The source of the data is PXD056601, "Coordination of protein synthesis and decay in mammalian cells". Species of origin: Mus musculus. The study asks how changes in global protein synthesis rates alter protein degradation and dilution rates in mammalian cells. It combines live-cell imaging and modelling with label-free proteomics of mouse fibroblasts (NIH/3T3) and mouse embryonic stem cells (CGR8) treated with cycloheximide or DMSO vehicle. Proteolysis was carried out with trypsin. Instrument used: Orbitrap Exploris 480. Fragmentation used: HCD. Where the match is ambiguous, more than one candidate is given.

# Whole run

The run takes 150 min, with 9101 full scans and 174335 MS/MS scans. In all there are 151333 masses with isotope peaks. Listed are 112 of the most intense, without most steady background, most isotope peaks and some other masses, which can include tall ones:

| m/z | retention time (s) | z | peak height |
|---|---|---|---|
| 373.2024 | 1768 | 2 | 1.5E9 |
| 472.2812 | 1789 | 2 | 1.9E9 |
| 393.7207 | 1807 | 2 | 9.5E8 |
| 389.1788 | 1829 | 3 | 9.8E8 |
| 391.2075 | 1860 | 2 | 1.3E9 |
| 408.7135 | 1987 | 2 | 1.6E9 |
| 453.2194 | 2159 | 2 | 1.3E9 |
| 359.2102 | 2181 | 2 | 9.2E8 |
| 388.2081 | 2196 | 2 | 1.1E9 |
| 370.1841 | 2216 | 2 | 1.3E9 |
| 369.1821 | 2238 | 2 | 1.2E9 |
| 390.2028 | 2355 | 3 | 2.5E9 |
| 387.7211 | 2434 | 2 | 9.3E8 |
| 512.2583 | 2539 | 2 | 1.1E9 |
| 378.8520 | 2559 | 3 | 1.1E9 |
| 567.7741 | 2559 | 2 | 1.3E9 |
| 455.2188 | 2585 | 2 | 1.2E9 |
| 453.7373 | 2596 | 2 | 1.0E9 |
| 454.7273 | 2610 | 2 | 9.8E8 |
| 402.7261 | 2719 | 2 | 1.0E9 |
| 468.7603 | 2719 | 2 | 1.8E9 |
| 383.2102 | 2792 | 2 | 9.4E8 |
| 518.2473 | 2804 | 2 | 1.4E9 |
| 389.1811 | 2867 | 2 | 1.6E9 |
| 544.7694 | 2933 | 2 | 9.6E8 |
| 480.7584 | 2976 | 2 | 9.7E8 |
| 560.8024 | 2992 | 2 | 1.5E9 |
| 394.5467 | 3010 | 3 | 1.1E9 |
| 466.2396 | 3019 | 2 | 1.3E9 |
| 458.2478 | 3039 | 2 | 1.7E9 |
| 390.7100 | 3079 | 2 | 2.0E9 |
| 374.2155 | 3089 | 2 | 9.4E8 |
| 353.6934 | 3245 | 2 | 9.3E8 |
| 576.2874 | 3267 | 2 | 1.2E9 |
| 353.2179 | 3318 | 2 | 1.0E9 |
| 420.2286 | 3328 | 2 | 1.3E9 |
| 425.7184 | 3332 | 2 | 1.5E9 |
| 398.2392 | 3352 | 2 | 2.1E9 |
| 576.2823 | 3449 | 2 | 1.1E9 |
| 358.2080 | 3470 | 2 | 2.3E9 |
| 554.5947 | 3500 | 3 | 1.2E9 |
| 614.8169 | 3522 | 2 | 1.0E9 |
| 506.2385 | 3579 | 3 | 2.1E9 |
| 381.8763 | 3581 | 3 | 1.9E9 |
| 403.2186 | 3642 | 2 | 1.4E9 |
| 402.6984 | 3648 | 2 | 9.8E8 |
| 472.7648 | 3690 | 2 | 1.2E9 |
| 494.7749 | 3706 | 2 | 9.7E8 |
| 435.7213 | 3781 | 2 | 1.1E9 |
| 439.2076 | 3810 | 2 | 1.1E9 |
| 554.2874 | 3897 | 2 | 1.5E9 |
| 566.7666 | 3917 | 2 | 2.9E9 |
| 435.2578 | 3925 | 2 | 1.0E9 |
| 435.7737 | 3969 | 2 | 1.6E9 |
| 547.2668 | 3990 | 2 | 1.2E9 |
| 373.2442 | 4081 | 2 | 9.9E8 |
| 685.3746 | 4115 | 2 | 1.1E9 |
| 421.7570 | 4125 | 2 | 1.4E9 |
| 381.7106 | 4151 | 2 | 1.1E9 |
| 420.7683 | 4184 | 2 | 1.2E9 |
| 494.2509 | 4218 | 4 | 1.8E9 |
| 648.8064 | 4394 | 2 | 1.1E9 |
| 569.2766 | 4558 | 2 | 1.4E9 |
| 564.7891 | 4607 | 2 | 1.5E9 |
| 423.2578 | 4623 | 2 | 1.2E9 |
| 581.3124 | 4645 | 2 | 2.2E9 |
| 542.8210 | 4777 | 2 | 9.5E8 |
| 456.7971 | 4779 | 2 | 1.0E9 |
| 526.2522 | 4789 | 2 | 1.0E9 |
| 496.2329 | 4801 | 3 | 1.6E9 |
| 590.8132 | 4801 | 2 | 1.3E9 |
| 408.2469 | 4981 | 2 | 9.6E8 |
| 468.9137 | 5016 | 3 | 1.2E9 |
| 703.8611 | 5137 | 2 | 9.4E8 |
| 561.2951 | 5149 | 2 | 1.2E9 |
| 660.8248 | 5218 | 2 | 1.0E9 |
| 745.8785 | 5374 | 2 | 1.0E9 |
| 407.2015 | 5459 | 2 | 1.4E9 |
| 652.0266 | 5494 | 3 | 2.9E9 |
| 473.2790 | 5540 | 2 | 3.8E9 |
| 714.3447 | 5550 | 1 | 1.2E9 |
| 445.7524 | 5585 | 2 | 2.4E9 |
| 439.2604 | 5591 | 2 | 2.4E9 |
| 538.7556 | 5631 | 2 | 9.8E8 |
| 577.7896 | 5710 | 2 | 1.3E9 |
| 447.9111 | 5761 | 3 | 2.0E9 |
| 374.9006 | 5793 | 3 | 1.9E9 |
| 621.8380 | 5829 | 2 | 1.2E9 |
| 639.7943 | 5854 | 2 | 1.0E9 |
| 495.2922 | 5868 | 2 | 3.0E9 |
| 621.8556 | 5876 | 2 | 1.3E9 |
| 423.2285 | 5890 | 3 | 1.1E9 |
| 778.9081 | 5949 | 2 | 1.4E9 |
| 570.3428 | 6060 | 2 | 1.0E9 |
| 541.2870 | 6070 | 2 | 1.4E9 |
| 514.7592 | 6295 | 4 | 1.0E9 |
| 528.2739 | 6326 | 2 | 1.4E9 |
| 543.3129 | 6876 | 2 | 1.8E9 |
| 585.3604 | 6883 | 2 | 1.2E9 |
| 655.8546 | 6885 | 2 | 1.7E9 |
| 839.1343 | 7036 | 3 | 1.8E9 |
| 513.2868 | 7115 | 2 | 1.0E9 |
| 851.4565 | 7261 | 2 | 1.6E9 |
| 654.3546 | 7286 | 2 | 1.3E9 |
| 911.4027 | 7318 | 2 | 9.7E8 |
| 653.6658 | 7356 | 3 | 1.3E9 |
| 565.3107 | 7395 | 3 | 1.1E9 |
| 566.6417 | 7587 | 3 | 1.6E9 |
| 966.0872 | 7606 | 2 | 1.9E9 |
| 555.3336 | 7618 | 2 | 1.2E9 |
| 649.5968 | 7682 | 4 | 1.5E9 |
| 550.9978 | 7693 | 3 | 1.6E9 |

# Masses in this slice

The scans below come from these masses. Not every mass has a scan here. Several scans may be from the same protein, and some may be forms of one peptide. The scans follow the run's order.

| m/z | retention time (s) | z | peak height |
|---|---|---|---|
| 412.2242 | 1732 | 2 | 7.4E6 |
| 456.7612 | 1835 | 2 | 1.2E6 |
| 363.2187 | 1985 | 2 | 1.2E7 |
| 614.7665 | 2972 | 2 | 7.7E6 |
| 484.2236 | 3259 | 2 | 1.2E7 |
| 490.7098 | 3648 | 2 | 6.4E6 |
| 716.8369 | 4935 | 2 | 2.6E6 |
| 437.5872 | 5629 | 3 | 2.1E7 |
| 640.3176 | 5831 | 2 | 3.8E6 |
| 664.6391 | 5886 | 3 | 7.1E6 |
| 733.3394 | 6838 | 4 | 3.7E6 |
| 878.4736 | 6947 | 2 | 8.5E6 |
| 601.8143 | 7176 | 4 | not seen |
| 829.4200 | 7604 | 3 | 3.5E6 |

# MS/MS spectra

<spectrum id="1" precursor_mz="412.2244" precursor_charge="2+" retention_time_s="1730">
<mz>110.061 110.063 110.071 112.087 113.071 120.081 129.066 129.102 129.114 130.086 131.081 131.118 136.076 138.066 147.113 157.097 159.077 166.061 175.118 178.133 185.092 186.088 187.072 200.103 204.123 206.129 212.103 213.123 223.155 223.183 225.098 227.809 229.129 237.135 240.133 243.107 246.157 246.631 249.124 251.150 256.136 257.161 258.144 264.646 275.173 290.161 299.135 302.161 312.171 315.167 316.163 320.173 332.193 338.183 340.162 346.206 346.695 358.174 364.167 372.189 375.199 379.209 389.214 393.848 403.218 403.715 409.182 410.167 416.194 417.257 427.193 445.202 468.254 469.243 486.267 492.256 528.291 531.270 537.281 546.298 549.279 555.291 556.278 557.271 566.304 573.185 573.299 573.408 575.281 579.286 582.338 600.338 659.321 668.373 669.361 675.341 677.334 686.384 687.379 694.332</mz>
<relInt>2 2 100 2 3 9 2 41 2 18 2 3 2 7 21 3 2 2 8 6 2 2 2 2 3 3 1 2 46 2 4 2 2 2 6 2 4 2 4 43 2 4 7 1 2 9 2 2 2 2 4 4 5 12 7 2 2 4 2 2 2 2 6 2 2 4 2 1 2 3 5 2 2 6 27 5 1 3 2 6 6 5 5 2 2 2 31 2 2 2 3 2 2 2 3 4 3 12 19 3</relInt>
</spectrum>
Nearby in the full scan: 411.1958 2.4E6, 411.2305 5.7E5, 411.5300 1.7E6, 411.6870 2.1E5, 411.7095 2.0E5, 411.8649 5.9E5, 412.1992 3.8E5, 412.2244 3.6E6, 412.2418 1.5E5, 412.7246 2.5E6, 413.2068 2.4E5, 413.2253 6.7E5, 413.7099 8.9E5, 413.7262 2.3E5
Call: HLSPGGQK, very high
Source protein: Membrane-bound acylglycerophosphatidylinositol O-acyltransferase MBOAT7 (Mboat7, Q8CHK3)
Fragment annotation: 147.113 y1, 275.173 y2, 332.193 y3, 389.214 y4, 486.267 y5, 573.299 y6, 686.384 y7, 251.150 b2, 338.183 b3, 492.256 b5, 246.631 b5(2+), 549.279 b6, 677.334 b7, 129.102 y1-18, 130.086 y1-17, 257.161 y2-18, 258.144 y2-17, 315.167 y3-17, 372.189 y4-17, 469.243 y5-17, 555.291 y6-18, 668.373 y7-18, 669.361 y7-17, 320.173 b3-18, 531.270 b6-18, 659.321 b7-18, 223.155 a2, 403.218 precursor-18(2+), 403.715 precursor-17(2+), 157.097 SP-28 internal, 185.092 SP internal, 186.088 GQ internal, 212.103 PGG internal, 243.107 GGQ internal, 299.135 SPGG internal, 340.162 PGGQ internal, 110.071 imm. H

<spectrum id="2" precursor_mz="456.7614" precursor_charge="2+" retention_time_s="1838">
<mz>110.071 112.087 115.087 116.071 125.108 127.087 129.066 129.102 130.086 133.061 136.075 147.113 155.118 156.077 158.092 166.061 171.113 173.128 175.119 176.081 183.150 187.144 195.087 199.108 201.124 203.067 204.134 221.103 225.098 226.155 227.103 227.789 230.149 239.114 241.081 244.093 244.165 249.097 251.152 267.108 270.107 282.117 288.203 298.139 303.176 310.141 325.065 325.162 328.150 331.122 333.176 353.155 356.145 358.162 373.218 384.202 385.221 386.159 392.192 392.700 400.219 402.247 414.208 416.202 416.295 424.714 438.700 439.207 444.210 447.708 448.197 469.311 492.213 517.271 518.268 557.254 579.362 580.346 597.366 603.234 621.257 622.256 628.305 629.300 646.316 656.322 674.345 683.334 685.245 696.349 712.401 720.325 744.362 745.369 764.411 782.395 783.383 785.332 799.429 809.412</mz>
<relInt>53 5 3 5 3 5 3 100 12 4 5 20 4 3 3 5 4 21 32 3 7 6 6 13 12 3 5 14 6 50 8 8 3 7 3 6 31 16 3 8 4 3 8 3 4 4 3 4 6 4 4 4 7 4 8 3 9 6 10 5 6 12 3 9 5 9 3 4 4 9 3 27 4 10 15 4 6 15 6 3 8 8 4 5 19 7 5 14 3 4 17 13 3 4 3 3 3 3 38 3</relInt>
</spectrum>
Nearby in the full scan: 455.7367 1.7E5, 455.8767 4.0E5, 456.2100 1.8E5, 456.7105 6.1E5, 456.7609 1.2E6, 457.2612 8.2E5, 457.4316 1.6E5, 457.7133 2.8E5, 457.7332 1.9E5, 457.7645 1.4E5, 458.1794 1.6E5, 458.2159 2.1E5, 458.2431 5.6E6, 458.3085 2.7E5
Call: LSDQPKPK, very high
Source protein: FERM, ARHGEF and pleckstrin domain-containing protein 2 (Farp2, Q91VS8)
Fragment annotation: 147.113 y1, 244.165 y2, 469.311 y4, 597.366 y5, 712.401 y6, 799.429 y7, 400.219 y7(2+), 201.124 b2, 444.210 b4, 129.102 y1-18, 130.086 y1-17, 226.155 y2-18, 580.346 y5-17, 782.395 y7-17, 298.139 b3-18, 173.128 a2, 331.122 SDQ internal
Likely co-fragmented peptide: ASGHPGDPESQQR, 3+, precursor 455.88. Ions: 175.119 y1, 303.176 y2, 353.155 b4, 518.268 y4, 622.256 b7, 744.362 y6

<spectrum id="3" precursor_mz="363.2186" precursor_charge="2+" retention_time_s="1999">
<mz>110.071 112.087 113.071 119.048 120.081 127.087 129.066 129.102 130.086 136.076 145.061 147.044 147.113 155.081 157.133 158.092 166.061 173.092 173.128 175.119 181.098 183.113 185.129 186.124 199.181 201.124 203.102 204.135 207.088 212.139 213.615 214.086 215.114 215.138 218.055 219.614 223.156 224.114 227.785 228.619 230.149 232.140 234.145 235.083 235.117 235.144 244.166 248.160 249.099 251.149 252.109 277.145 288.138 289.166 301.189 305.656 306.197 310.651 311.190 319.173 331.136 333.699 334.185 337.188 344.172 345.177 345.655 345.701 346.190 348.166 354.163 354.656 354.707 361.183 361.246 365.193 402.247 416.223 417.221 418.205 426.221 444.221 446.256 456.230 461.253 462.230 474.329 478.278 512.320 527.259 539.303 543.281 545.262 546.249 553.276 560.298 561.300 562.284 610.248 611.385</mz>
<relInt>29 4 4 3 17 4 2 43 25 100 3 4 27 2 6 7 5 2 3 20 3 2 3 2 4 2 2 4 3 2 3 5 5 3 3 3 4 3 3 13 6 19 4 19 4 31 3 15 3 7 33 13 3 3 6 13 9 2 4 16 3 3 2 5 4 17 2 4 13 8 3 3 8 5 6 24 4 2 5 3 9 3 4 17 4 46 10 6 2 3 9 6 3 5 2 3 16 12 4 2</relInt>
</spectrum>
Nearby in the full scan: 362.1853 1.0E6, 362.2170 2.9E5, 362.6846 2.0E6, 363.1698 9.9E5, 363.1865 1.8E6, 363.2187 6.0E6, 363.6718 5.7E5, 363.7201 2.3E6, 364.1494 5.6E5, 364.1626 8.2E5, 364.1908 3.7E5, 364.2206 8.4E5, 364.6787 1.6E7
Call: GGHIITK, low; alternatively GHGIITK, very low
Fragment annotation (top candidate): 147.113 y1, 248.160 y2, 361.246 y3, 474.329 y4, 611.385 y5, 306.197 y5(2+), 252.109 b3, 365.193 b4, 478.278 b5, 129.102 y1-18, 130.086 y1-17, 230.149 y2-18, 224.114 a3, 354.707 precursor-17(2+), 110.071 imm. H

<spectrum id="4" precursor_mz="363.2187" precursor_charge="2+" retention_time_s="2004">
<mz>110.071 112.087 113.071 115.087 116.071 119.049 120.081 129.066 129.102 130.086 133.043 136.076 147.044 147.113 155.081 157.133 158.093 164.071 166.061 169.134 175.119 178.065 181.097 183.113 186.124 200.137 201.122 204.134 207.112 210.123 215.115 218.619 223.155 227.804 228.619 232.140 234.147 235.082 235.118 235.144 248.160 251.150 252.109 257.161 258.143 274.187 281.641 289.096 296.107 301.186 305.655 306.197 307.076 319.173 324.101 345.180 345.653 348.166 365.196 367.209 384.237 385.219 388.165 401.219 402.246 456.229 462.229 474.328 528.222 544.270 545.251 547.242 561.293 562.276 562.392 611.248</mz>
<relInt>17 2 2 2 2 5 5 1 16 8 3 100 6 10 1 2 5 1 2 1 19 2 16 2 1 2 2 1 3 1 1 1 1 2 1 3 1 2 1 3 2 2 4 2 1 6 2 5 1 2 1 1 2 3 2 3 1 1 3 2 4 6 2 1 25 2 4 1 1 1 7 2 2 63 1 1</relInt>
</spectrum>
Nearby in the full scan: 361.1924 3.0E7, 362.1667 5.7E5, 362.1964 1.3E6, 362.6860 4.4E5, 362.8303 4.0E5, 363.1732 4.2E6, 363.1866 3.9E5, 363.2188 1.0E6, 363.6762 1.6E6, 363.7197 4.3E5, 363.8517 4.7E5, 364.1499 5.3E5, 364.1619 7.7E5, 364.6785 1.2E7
Call: GHGIITK, moderate
Source protein: F-box only protein 10 (Fbxo10, Q7TQF2), if the peptide is right
Fragment annotation: 147.113 y1, 248.160 y2, 474.328 y4, 252.109 b3, 365.196 b4, 129.102 y1-18, 130.086 y1-17, 110.071 imm. H

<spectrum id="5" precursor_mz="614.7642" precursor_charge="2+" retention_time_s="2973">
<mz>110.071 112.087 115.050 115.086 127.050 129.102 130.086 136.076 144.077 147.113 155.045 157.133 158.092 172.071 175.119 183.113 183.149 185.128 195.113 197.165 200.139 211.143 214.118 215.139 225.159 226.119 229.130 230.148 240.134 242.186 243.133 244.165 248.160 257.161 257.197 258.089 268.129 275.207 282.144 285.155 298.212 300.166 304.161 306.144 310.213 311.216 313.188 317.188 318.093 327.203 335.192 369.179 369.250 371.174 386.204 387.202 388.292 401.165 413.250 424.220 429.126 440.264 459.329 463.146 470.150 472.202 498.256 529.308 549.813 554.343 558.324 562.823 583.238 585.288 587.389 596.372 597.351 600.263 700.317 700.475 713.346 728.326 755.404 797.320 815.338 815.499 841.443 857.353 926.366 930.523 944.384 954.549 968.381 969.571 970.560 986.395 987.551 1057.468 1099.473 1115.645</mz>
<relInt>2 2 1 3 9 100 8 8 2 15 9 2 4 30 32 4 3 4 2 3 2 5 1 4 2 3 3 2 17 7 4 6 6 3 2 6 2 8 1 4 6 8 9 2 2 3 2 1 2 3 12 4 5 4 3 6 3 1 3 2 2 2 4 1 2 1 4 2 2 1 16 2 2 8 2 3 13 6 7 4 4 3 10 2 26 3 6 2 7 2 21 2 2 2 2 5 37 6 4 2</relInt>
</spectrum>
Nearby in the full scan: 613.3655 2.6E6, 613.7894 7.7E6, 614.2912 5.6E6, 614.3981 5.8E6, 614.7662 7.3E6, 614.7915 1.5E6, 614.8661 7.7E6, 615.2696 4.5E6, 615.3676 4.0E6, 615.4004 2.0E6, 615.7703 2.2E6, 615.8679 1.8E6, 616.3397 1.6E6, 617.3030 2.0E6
Call: GNLEDDSYSTK, high
Source protein: STEAP1 protein (Steap1, Q9CWR7)
Fragment annotation: 147.113 y1, 248.160 y2, 335.192 y3, 498.256 y4, 585.288 y5, 700.317 y6, 815.338 y7, 944.384 y8, 1057.468 y9, 172.071 b2, 285.155 b3, 129.102 y1-18, 130.086 y1-17, 230.148 y2-18, 926.366 y8-18, 155.045 b2-17, 268.129 b3-17, 144.077 a2, 257.161 a3, 318.093 DDS internal, 472.202 NLED internal, 136.076 imm. Y
Likely co-fragmented peptide: LKGDDLQAIKK, 2+, precursor 614.87. Ions: 242.186 b2, 275.207 y2, 388.292 y3, 459.329 y4, 587.389 y5, 700.475 y6, 815.499 y7, 841.443 b8, 930.523 y8, 987.551 y9, 1115.645 y10

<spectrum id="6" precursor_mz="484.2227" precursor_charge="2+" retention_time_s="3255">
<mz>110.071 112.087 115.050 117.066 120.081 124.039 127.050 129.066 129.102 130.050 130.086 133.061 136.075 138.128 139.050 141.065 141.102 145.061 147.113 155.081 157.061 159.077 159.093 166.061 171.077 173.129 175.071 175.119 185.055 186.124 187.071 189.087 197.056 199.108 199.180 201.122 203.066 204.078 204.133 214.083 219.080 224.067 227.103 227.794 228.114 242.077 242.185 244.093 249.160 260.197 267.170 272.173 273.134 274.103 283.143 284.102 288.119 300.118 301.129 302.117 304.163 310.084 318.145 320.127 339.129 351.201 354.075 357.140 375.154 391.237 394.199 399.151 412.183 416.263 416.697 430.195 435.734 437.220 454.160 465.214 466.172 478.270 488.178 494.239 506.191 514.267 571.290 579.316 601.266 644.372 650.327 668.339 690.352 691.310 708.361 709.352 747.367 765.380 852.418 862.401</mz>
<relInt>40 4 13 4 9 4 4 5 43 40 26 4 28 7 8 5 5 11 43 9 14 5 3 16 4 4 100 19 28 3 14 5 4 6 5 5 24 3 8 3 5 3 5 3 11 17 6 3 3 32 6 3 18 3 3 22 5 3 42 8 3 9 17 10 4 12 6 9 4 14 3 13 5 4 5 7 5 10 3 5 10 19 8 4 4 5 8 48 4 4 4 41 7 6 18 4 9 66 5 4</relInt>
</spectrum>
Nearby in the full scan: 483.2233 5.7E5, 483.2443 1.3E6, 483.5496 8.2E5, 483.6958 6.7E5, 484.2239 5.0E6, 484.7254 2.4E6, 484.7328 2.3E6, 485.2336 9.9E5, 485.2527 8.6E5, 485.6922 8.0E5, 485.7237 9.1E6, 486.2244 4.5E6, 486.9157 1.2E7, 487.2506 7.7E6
Call: DSGETSMLK, very high
Source protein: STEAP1 protein (Steap1, Q9CWR7)
Fragment annotation: 147.113 y1, 260.197 y2, 391.237 y3, 478.270 y4, 579.316 y5, 708.361 y6, 765.380 y7, 852.418 y8, 203.066 b2, 129.102 y1-18, 130.086 y1-17, 242.185 y2-18, 690.352 y6-18, 747.367 y7-18, 185.055 b2-18, 242.077 b3-18, 175.071 a2, 274.103 SGE internal, 288.119 GET internal, 302.117 TSM-18 internal, 320.127 TSM internal
Likely co-fragmented peptide: YHPGYFGK, 2+, precursor 484.73. Ions: 204.133 y2, 301.129 b2, 351.201 y3, 514.267 y4, 571.290 y5, 668.339 y6

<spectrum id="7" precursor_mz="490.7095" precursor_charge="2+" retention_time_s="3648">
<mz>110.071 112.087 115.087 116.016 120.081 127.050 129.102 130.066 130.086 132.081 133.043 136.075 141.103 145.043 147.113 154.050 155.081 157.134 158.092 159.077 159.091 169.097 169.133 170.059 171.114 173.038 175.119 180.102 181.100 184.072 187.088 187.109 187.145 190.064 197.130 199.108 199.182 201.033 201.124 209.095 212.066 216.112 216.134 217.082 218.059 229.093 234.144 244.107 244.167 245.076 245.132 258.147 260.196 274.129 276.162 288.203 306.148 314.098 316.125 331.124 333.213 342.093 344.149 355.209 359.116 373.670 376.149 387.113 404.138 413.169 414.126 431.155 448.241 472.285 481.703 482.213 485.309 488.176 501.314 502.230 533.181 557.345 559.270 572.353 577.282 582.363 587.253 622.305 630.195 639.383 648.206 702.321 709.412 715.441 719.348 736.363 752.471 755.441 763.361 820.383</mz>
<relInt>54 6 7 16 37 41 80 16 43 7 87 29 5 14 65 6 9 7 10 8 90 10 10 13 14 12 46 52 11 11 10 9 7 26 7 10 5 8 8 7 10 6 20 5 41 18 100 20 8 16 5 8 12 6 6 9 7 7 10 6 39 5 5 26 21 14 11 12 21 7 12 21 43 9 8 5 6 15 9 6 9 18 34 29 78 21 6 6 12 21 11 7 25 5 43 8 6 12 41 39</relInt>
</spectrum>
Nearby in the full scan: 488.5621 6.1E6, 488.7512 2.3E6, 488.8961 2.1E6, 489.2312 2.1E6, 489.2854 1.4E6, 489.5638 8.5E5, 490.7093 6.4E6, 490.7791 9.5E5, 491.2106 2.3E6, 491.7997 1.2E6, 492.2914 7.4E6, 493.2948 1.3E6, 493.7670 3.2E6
Call: C[Carbamidomethyl]GWEDVSK, very high
Source protein: STEAP1 protein (Steap1, Q9CWR7)
Fragment annotation: 147.113 y1, 234.144 y2, 333.213 y3, 448.241 y4, 577.282 y5, 763.361 y6, 820.383 y7, 218.059 b2, 404.138 b3, 533.181 b4, 648.206 b5, 129.102 y1-18, 130.086 y1-17, 216.134 y2-18, 216.112 y4-17(2+), 559.270 y5-18, 373.670 y6-17(2+), 630.195 b5-18, 133.043 a1, 190.064 a2, 481.703 precursor-18(2+), 169.097 VS-18 internal, 187.109 VS internal, 217.082 ED-28 internal, 244.107 GW internal, 245.076 ED internal, 431.155 WED internal, 488.176 GWED internal, 159.091 imm. W
Likely co-fragmented peptide: NNLGPPLQK, 2+, precursor 490.78. Ions: 229.093 b2, 485.309 y4, 582.363 y5, 639.383 y6, 752.471 y7

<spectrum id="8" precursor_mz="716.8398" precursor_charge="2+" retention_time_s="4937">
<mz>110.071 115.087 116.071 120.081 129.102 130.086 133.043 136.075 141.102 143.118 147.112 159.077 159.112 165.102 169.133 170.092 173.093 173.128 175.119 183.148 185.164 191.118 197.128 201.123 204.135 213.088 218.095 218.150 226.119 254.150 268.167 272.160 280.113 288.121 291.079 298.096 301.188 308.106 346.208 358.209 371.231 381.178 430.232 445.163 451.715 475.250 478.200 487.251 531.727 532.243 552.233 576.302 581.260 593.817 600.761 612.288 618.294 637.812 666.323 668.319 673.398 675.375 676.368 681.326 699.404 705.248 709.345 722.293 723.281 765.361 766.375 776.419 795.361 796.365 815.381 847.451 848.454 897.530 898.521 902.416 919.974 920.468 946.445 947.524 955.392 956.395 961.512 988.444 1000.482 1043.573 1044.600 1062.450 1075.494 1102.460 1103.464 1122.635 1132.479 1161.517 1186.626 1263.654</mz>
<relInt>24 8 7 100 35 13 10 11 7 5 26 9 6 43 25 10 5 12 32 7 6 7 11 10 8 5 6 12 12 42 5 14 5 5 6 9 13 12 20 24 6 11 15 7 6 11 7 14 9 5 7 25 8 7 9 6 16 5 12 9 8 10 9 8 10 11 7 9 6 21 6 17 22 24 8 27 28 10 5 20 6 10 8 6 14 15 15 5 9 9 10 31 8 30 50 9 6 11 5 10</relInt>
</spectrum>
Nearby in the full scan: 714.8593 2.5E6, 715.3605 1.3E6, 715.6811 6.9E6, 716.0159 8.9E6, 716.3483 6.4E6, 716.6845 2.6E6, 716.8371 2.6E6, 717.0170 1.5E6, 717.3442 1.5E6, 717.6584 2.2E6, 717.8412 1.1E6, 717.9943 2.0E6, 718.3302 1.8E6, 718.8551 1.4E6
Call: ASLVC[Carbamidomethyl]HFMEGPGK, very high
Source protein: tRNA (uracil-5-)-methyltransferase homolog A (Trmt2a, Q8BNV1)
Fragment annotation: 147.112 y1, 204.135 y2, 301.188 y3, 358.209 y4, 487.251 y5, 618.294 y6, 765.361 y7, 902.416 y8, 451.715 y8(2+), 1062.450 y9, 531.727 y9(2+), 1161.517 y10, 581.260 y10(2+), 637.812 y11(2+), 681.326 y12(2+), 159.077 b2, 272.160 b3, 371.231 b4, 668.319 b6, 815.381 b7, 946.445 b8, 1132.479 b10, 129.102 y1-18, 130.086 y1-17, 254.150 b3-18, 445.163 C[Carbamidomethyl]HF internal, 110.071 imm. H, 120.081 imm. F, 133.043 imm. C(cam)

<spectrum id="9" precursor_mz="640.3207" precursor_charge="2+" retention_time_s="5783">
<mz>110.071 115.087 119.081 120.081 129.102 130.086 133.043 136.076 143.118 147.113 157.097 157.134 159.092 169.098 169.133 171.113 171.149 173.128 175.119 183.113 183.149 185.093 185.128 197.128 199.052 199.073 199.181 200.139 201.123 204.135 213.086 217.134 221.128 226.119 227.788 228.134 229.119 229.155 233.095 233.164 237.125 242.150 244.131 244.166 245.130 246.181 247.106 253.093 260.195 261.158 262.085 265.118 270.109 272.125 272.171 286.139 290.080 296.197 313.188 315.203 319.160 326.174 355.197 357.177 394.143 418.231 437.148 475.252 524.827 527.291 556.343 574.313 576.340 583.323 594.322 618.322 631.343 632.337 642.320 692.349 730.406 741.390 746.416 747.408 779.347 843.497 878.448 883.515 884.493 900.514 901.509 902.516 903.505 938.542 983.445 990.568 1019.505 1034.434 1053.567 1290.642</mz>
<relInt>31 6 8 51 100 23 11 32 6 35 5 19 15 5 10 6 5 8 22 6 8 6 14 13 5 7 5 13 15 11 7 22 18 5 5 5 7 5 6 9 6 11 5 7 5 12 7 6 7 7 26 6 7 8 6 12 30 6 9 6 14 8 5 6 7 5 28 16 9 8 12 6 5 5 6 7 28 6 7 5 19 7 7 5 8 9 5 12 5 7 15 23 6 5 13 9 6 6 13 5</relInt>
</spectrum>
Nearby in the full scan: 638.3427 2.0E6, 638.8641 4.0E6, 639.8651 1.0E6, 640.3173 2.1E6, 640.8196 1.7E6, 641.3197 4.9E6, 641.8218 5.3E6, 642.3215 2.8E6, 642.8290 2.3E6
Call: C[Carbamidomethyl]EFLVGVGVDGK, very high
Source protein: tRNA (uracil-5-)-methyltransferase homolog A (Trmt2a, Q8BNV1)
Fragment annotation: 147.113 y1, 204.135 y2, 319.160 y3, 418.231 y4, 475.252 y5, 574.313 y6, 631.343 y7, 730.406 y8, 843.497 y9, 990.568 y10, 290.080 b2, 437.148 b3, 129.102 y1-18, 130.086 y1-17, 133.043 a1, 262.085 a2, 272.125 GVD internal, 313.188 VGVG internal, 120.081 imm. F

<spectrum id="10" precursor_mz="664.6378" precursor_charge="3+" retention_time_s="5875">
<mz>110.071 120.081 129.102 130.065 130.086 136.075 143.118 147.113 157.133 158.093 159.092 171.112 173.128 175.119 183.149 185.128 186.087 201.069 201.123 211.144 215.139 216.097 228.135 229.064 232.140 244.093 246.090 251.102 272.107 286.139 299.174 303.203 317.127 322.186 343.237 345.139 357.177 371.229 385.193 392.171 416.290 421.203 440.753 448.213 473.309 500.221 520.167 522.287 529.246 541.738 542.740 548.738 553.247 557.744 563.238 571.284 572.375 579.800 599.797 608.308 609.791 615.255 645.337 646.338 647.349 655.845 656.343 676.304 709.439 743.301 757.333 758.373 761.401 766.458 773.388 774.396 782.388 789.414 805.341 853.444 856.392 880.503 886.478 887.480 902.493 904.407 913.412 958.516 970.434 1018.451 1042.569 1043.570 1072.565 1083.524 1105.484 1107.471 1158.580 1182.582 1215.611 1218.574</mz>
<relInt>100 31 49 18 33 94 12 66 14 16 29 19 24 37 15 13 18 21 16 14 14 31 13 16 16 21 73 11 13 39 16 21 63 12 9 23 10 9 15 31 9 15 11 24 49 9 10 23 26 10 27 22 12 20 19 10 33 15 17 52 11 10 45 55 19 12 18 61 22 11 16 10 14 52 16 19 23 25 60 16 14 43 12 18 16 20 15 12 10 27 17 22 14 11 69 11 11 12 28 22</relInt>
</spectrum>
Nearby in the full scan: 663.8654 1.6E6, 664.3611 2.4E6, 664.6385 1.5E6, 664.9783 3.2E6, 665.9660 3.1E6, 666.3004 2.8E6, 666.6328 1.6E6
Call: MNALTNELSNVEFHC[Carbamidomethyl]GR, very high
Source protein: tRNA (uracil-5-)-methyltransferase homolog A (Trmt2a, Q8BNV1)
Fragment annotation: 175.119 y1, 232.140 y2, 392.171 y3, 676.304 y5, 805.341 y6, 904.407 y7, 1018.451 y8, 1105.484 y9, 553.247 y9(2+), 1218.574 y10, 609.791 y10(2+), 246.090 b2, 317.127 b3, 158.093 y1-17, 229.064 b2-17, 299.174 NAL internal, 345.139 TNE internal, 357.177 NEL internal, 110.071 imm. H, 120.081 imm. F

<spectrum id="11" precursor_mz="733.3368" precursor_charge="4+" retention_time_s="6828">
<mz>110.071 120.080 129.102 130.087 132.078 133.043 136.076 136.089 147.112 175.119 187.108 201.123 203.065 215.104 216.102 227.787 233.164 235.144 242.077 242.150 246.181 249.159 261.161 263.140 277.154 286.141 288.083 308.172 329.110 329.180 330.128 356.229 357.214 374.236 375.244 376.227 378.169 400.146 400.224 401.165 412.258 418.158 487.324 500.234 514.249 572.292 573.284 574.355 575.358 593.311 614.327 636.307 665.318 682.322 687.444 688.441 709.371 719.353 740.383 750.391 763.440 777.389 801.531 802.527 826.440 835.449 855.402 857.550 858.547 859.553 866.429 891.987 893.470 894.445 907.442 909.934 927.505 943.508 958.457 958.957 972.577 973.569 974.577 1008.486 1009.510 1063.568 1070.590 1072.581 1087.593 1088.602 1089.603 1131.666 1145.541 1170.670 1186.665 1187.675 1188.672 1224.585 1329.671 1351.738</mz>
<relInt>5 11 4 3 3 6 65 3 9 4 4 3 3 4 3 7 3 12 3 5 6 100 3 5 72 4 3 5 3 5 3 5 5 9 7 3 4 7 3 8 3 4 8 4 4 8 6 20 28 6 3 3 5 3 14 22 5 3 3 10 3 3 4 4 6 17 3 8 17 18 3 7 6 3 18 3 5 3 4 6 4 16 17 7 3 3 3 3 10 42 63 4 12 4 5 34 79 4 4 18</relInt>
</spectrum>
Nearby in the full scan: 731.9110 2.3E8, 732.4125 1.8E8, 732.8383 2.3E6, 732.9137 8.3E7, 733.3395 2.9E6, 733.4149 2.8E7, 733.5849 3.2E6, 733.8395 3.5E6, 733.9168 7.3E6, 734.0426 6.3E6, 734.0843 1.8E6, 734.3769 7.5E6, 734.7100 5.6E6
Call: AVHVDAFDC[Carbamidomethyl]PSELQHTQEFFPNWR, high
Source protein: STEAP1 protein (Steap1, Q9CWR7)
Fragment annotation: 175.119 y1, 572.292 y4, 719.353 y5, 866.429 y6, 1224.585 y9, 909.934 y14(2+), 958.457 y15(2+), 308.172 b3, 593.311 b6, 740.383 b7, 855.402 b8, 110.071 imm. H, 120.080 imm. F, 133.043 imm. C(cam), 958.957 y15(2+) iso1

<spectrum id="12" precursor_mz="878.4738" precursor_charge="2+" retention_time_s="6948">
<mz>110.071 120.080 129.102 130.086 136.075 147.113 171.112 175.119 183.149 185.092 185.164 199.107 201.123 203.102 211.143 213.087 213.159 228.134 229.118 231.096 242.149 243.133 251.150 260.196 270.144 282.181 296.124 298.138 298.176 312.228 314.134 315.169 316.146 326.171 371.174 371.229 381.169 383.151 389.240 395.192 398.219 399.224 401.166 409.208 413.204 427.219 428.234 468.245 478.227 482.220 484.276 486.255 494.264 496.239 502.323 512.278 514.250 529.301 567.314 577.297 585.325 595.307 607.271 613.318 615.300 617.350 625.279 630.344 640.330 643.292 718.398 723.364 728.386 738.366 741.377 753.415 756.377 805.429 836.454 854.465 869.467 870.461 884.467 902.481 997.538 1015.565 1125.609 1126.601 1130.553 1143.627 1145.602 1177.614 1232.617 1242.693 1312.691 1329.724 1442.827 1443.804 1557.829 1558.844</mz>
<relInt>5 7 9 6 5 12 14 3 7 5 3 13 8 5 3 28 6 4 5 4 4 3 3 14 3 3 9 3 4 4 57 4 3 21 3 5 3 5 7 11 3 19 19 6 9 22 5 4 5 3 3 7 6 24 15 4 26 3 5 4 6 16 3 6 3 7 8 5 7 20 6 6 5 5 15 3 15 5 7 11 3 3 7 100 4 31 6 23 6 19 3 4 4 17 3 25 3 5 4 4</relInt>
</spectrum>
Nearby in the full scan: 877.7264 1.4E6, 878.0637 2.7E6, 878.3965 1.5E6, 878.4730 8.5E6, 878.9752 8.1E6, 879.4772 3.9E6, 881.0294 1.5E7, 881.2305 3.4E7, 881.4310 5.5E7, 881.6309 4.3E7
Call: TPDLSVQLPSTDLELK, moderate
Fragment annotation: 147.113 y1, 260.196 y2, 389.240 y3, 502.323 y4, 617.350 y5, 718.398 y6, 805.429 y7, 902.481 y8, 1015.565 y9, 1143.627 y10, 1242.693 y11, 1329.724 y12, 1557.829 y14, 199.107 b2, 314.134 b3, 427.219 b4, 514.250 b5, 613.318 b6, 741.377 b7, 854.465 b8, 129.102 y1-18, 130.086 y1-17, 371.229 y3-18, 884.467 y8-18, 1125.609 y10-18, 1126.601 y10-17, 1312.691 y12-17, 296.124 b3-18, 409.208 b4-18, 496.239 b5-18, 595.307 b6-18, 723.364 b7-18, 836.454 b8-18, 171.112 a2, 399.224 a4, 486.255 a5, 585.325 a6, 869.467 precursor-18(2+), 183.149 LP-28 internal, 185.092 PS internal, 201.123 LS internal, 211.143 LP internal, 213.087 PD internal, 228.134 VQ internal, 229.118 DL internal, 242.149 QL internal, 243.133 LE internal, 298.176 LPS internal, 315.169 SVQ internal, 326.171 PDL internal, 401.166 PSTD internal, 413.204 PDLS internal, 640.330 PDLSVQ internal, 643.292 PSTDLE internal, 1558.844 y14 iso1

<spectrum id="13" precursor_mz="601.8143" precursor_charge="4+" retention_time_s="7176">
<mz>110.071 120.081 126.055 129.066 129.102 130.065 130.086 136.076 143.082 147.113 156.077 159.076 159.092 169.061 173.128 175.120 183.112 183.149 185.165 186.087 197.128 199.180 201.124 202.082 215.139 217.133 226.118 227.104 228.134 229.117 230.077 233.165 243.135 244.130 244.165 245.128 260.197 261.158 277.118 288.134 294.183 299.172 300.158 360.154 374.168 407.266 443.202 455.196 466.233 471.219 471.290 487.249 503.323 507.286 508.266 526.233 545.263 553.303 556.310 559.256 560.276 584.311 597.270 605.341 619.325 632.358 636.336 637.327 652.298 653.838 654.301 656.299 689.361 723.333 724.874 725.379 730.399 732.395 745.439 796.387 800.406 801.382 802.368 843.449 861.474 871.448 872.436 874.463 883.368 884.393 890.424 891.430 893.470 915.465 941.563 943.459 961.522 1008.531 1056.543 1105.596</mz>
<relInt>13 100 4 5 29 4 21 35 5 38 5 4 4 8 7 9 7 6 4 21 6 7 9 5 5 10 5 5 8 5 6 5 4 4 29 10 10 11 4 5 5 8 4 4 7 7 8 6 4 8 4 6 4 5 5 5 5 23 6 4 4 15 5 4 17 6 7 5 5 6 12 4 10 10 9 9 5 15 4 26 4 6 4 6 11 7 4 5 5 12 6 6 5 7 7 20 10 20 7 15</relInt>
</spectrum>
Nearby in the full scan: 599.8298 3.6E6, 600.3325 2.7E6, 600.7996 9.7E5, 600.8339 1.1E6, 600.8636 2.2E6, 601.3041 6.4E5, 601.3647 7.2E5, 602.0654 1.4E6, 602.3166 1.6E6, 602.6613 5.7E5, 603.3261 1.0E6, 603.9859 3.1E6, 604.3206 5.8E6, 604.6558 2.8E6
Call: GQILSSAADIAAAVQHATAC[Carbamidomethyl]HLAK, high
Source protein: tRNA N6-adenosine threonylcarbamoyltransferase, mitochondrial (Osgepl1, Q6PEB4)
Fragment annotation: 147.113 y1, 800.406 y7, 871.448 y8, 653.838 y12(2+), 689.361 y13(2+), 724.874 y14(2+), 186.087 b2, 299.172 b3, 129.102 y1-18, 130.086 y1-17, 201.124 y2-17, 560.276 y10-17(2+), 169.061 b2-17, 110.071 imm. H, 725.379 y14(2+) iso1

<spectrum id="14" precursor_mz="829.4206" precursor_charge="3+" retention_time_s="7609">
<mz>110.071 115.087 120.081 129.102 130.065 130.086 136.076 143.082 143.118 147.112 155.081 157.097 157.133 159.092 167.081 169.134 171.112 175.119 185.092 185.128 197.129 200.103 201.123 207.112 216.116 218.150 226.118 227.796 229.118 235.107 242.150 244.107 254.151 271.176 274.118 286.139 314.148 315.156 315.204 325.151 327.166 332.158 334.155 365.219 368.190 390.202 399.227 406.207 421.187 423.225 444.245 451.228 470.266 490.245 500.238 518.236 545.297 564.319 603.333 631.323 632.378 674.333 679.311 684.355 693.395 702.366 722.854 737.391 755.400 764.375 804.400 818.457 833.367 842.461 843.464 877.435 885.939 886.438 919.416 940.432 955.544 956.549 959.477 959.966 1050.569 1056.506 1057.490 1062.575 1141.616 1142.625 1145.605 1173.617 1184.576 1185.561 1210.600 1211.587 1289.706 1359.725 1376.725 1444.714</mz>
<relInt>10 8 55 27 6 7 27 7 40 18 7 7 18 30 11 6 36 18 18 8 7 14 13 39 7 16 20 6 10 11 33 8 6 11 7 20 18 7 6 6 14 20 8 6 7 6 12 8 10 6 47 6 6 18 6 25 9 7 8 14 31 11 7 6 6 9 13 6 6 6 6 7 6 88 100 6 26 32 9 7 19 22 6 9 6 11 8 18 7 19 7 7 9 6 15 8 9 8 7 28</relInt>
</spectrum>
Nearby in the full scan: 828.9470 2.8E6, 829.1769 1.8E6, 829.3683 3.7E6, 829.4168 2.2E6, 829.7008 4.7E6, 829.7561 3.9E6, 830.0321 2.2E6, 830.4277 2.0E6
Call: AVAVDLFPQTPHC[Carbamidomethyl]EMLILFER, very high
Source protein: tRNA (uracil-5-)-methyltransferase homolog A (Trmt2a, Q8BNV1)
Fragment annotation: 175.119 y1, 451.228 y3, 226.118 y3(2+), 564.319 y4, 1050.569 y8, 1210.600 y9, 674.333 y10(2+), 1444.714 y11, 722.854 y11(2+), 885.939 y14(2+), 959.477 y15(2+), 171.112 b2, 242.150 b3, 764.375 y12-18(2+), 877.435 y14-17(2+), 143.118 a2, 286.139 AVD internal, 327.166 PQT internal, 390.202 LFE internal, 399.227 AVDL internal, 110.071 imm. H, 120.081 imm. F, 886.438 y14(2+) iso1

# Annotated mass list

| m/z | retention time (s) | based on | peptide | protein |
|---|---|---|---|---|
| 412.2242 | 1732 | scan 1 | HLSPGGQK | Mboat7 |
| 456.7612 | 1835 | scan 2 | LSDQPKPK | Farp2 |
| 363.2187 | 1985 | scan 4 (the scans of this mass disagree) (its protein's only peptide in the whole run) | GHGIITK (uncertain) | Fbxo10, if the peptide is right (rests on one peptide) |
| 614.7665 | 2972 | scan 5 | GNLEDDSYSTK | Steap1 |
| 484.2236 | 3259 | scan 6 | DSGETSMLK | Steap1 |
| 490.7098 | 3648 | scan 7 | C[Carbamidomethyl]GWEDVSK | Steap1 |
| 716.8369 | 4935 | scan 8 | ASLVC[Carbamidomethyl]HFMEGPGK | Trmt2a |
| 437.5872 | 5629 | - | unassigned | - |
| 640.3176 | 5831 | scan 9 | C[Carbamidomethyl]EFLVGVGVDGK | Trmt2a |
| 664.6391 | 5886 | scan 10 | MNALTNELSNVEFHC[Carbamidomethyl]GR | Trmt2a |
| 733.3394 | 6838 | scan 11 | AVHVDAFDC[Carbamidomethyl]PSELQHTQEFFPNWR | Steap1 |
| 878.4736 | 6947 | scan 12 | TPDLSVQLPSTDLELK (uncertain) | - |
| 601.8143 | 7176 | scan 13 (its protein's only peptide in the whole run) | GQILSSAADIAAAVQHATAC[Carbamidomethyl]HLAK | Osgepl1 (rests on one peptide) |
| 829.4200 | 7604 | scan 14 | AVAVDLFPQTPHC[Carbamidomethyl]EMLILFER | Trmt2a |

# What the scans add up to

- Scans 5, 6, 7 and 11: 4 peptides of STEAP1 protein (Steap1, Q9CWR7). These scans cover residues 20-39, 49-72 and 322-329 of its 339 residues.
- Scans 8, 9, 10 and 14: 4 peptides of tRNA (uracil-5-)-methyltransferase homolog A (Trmt2a, Q8BNV1). These scans cover residues 233-244, 337-349, 462-478 and 558-578 of its 613 residues.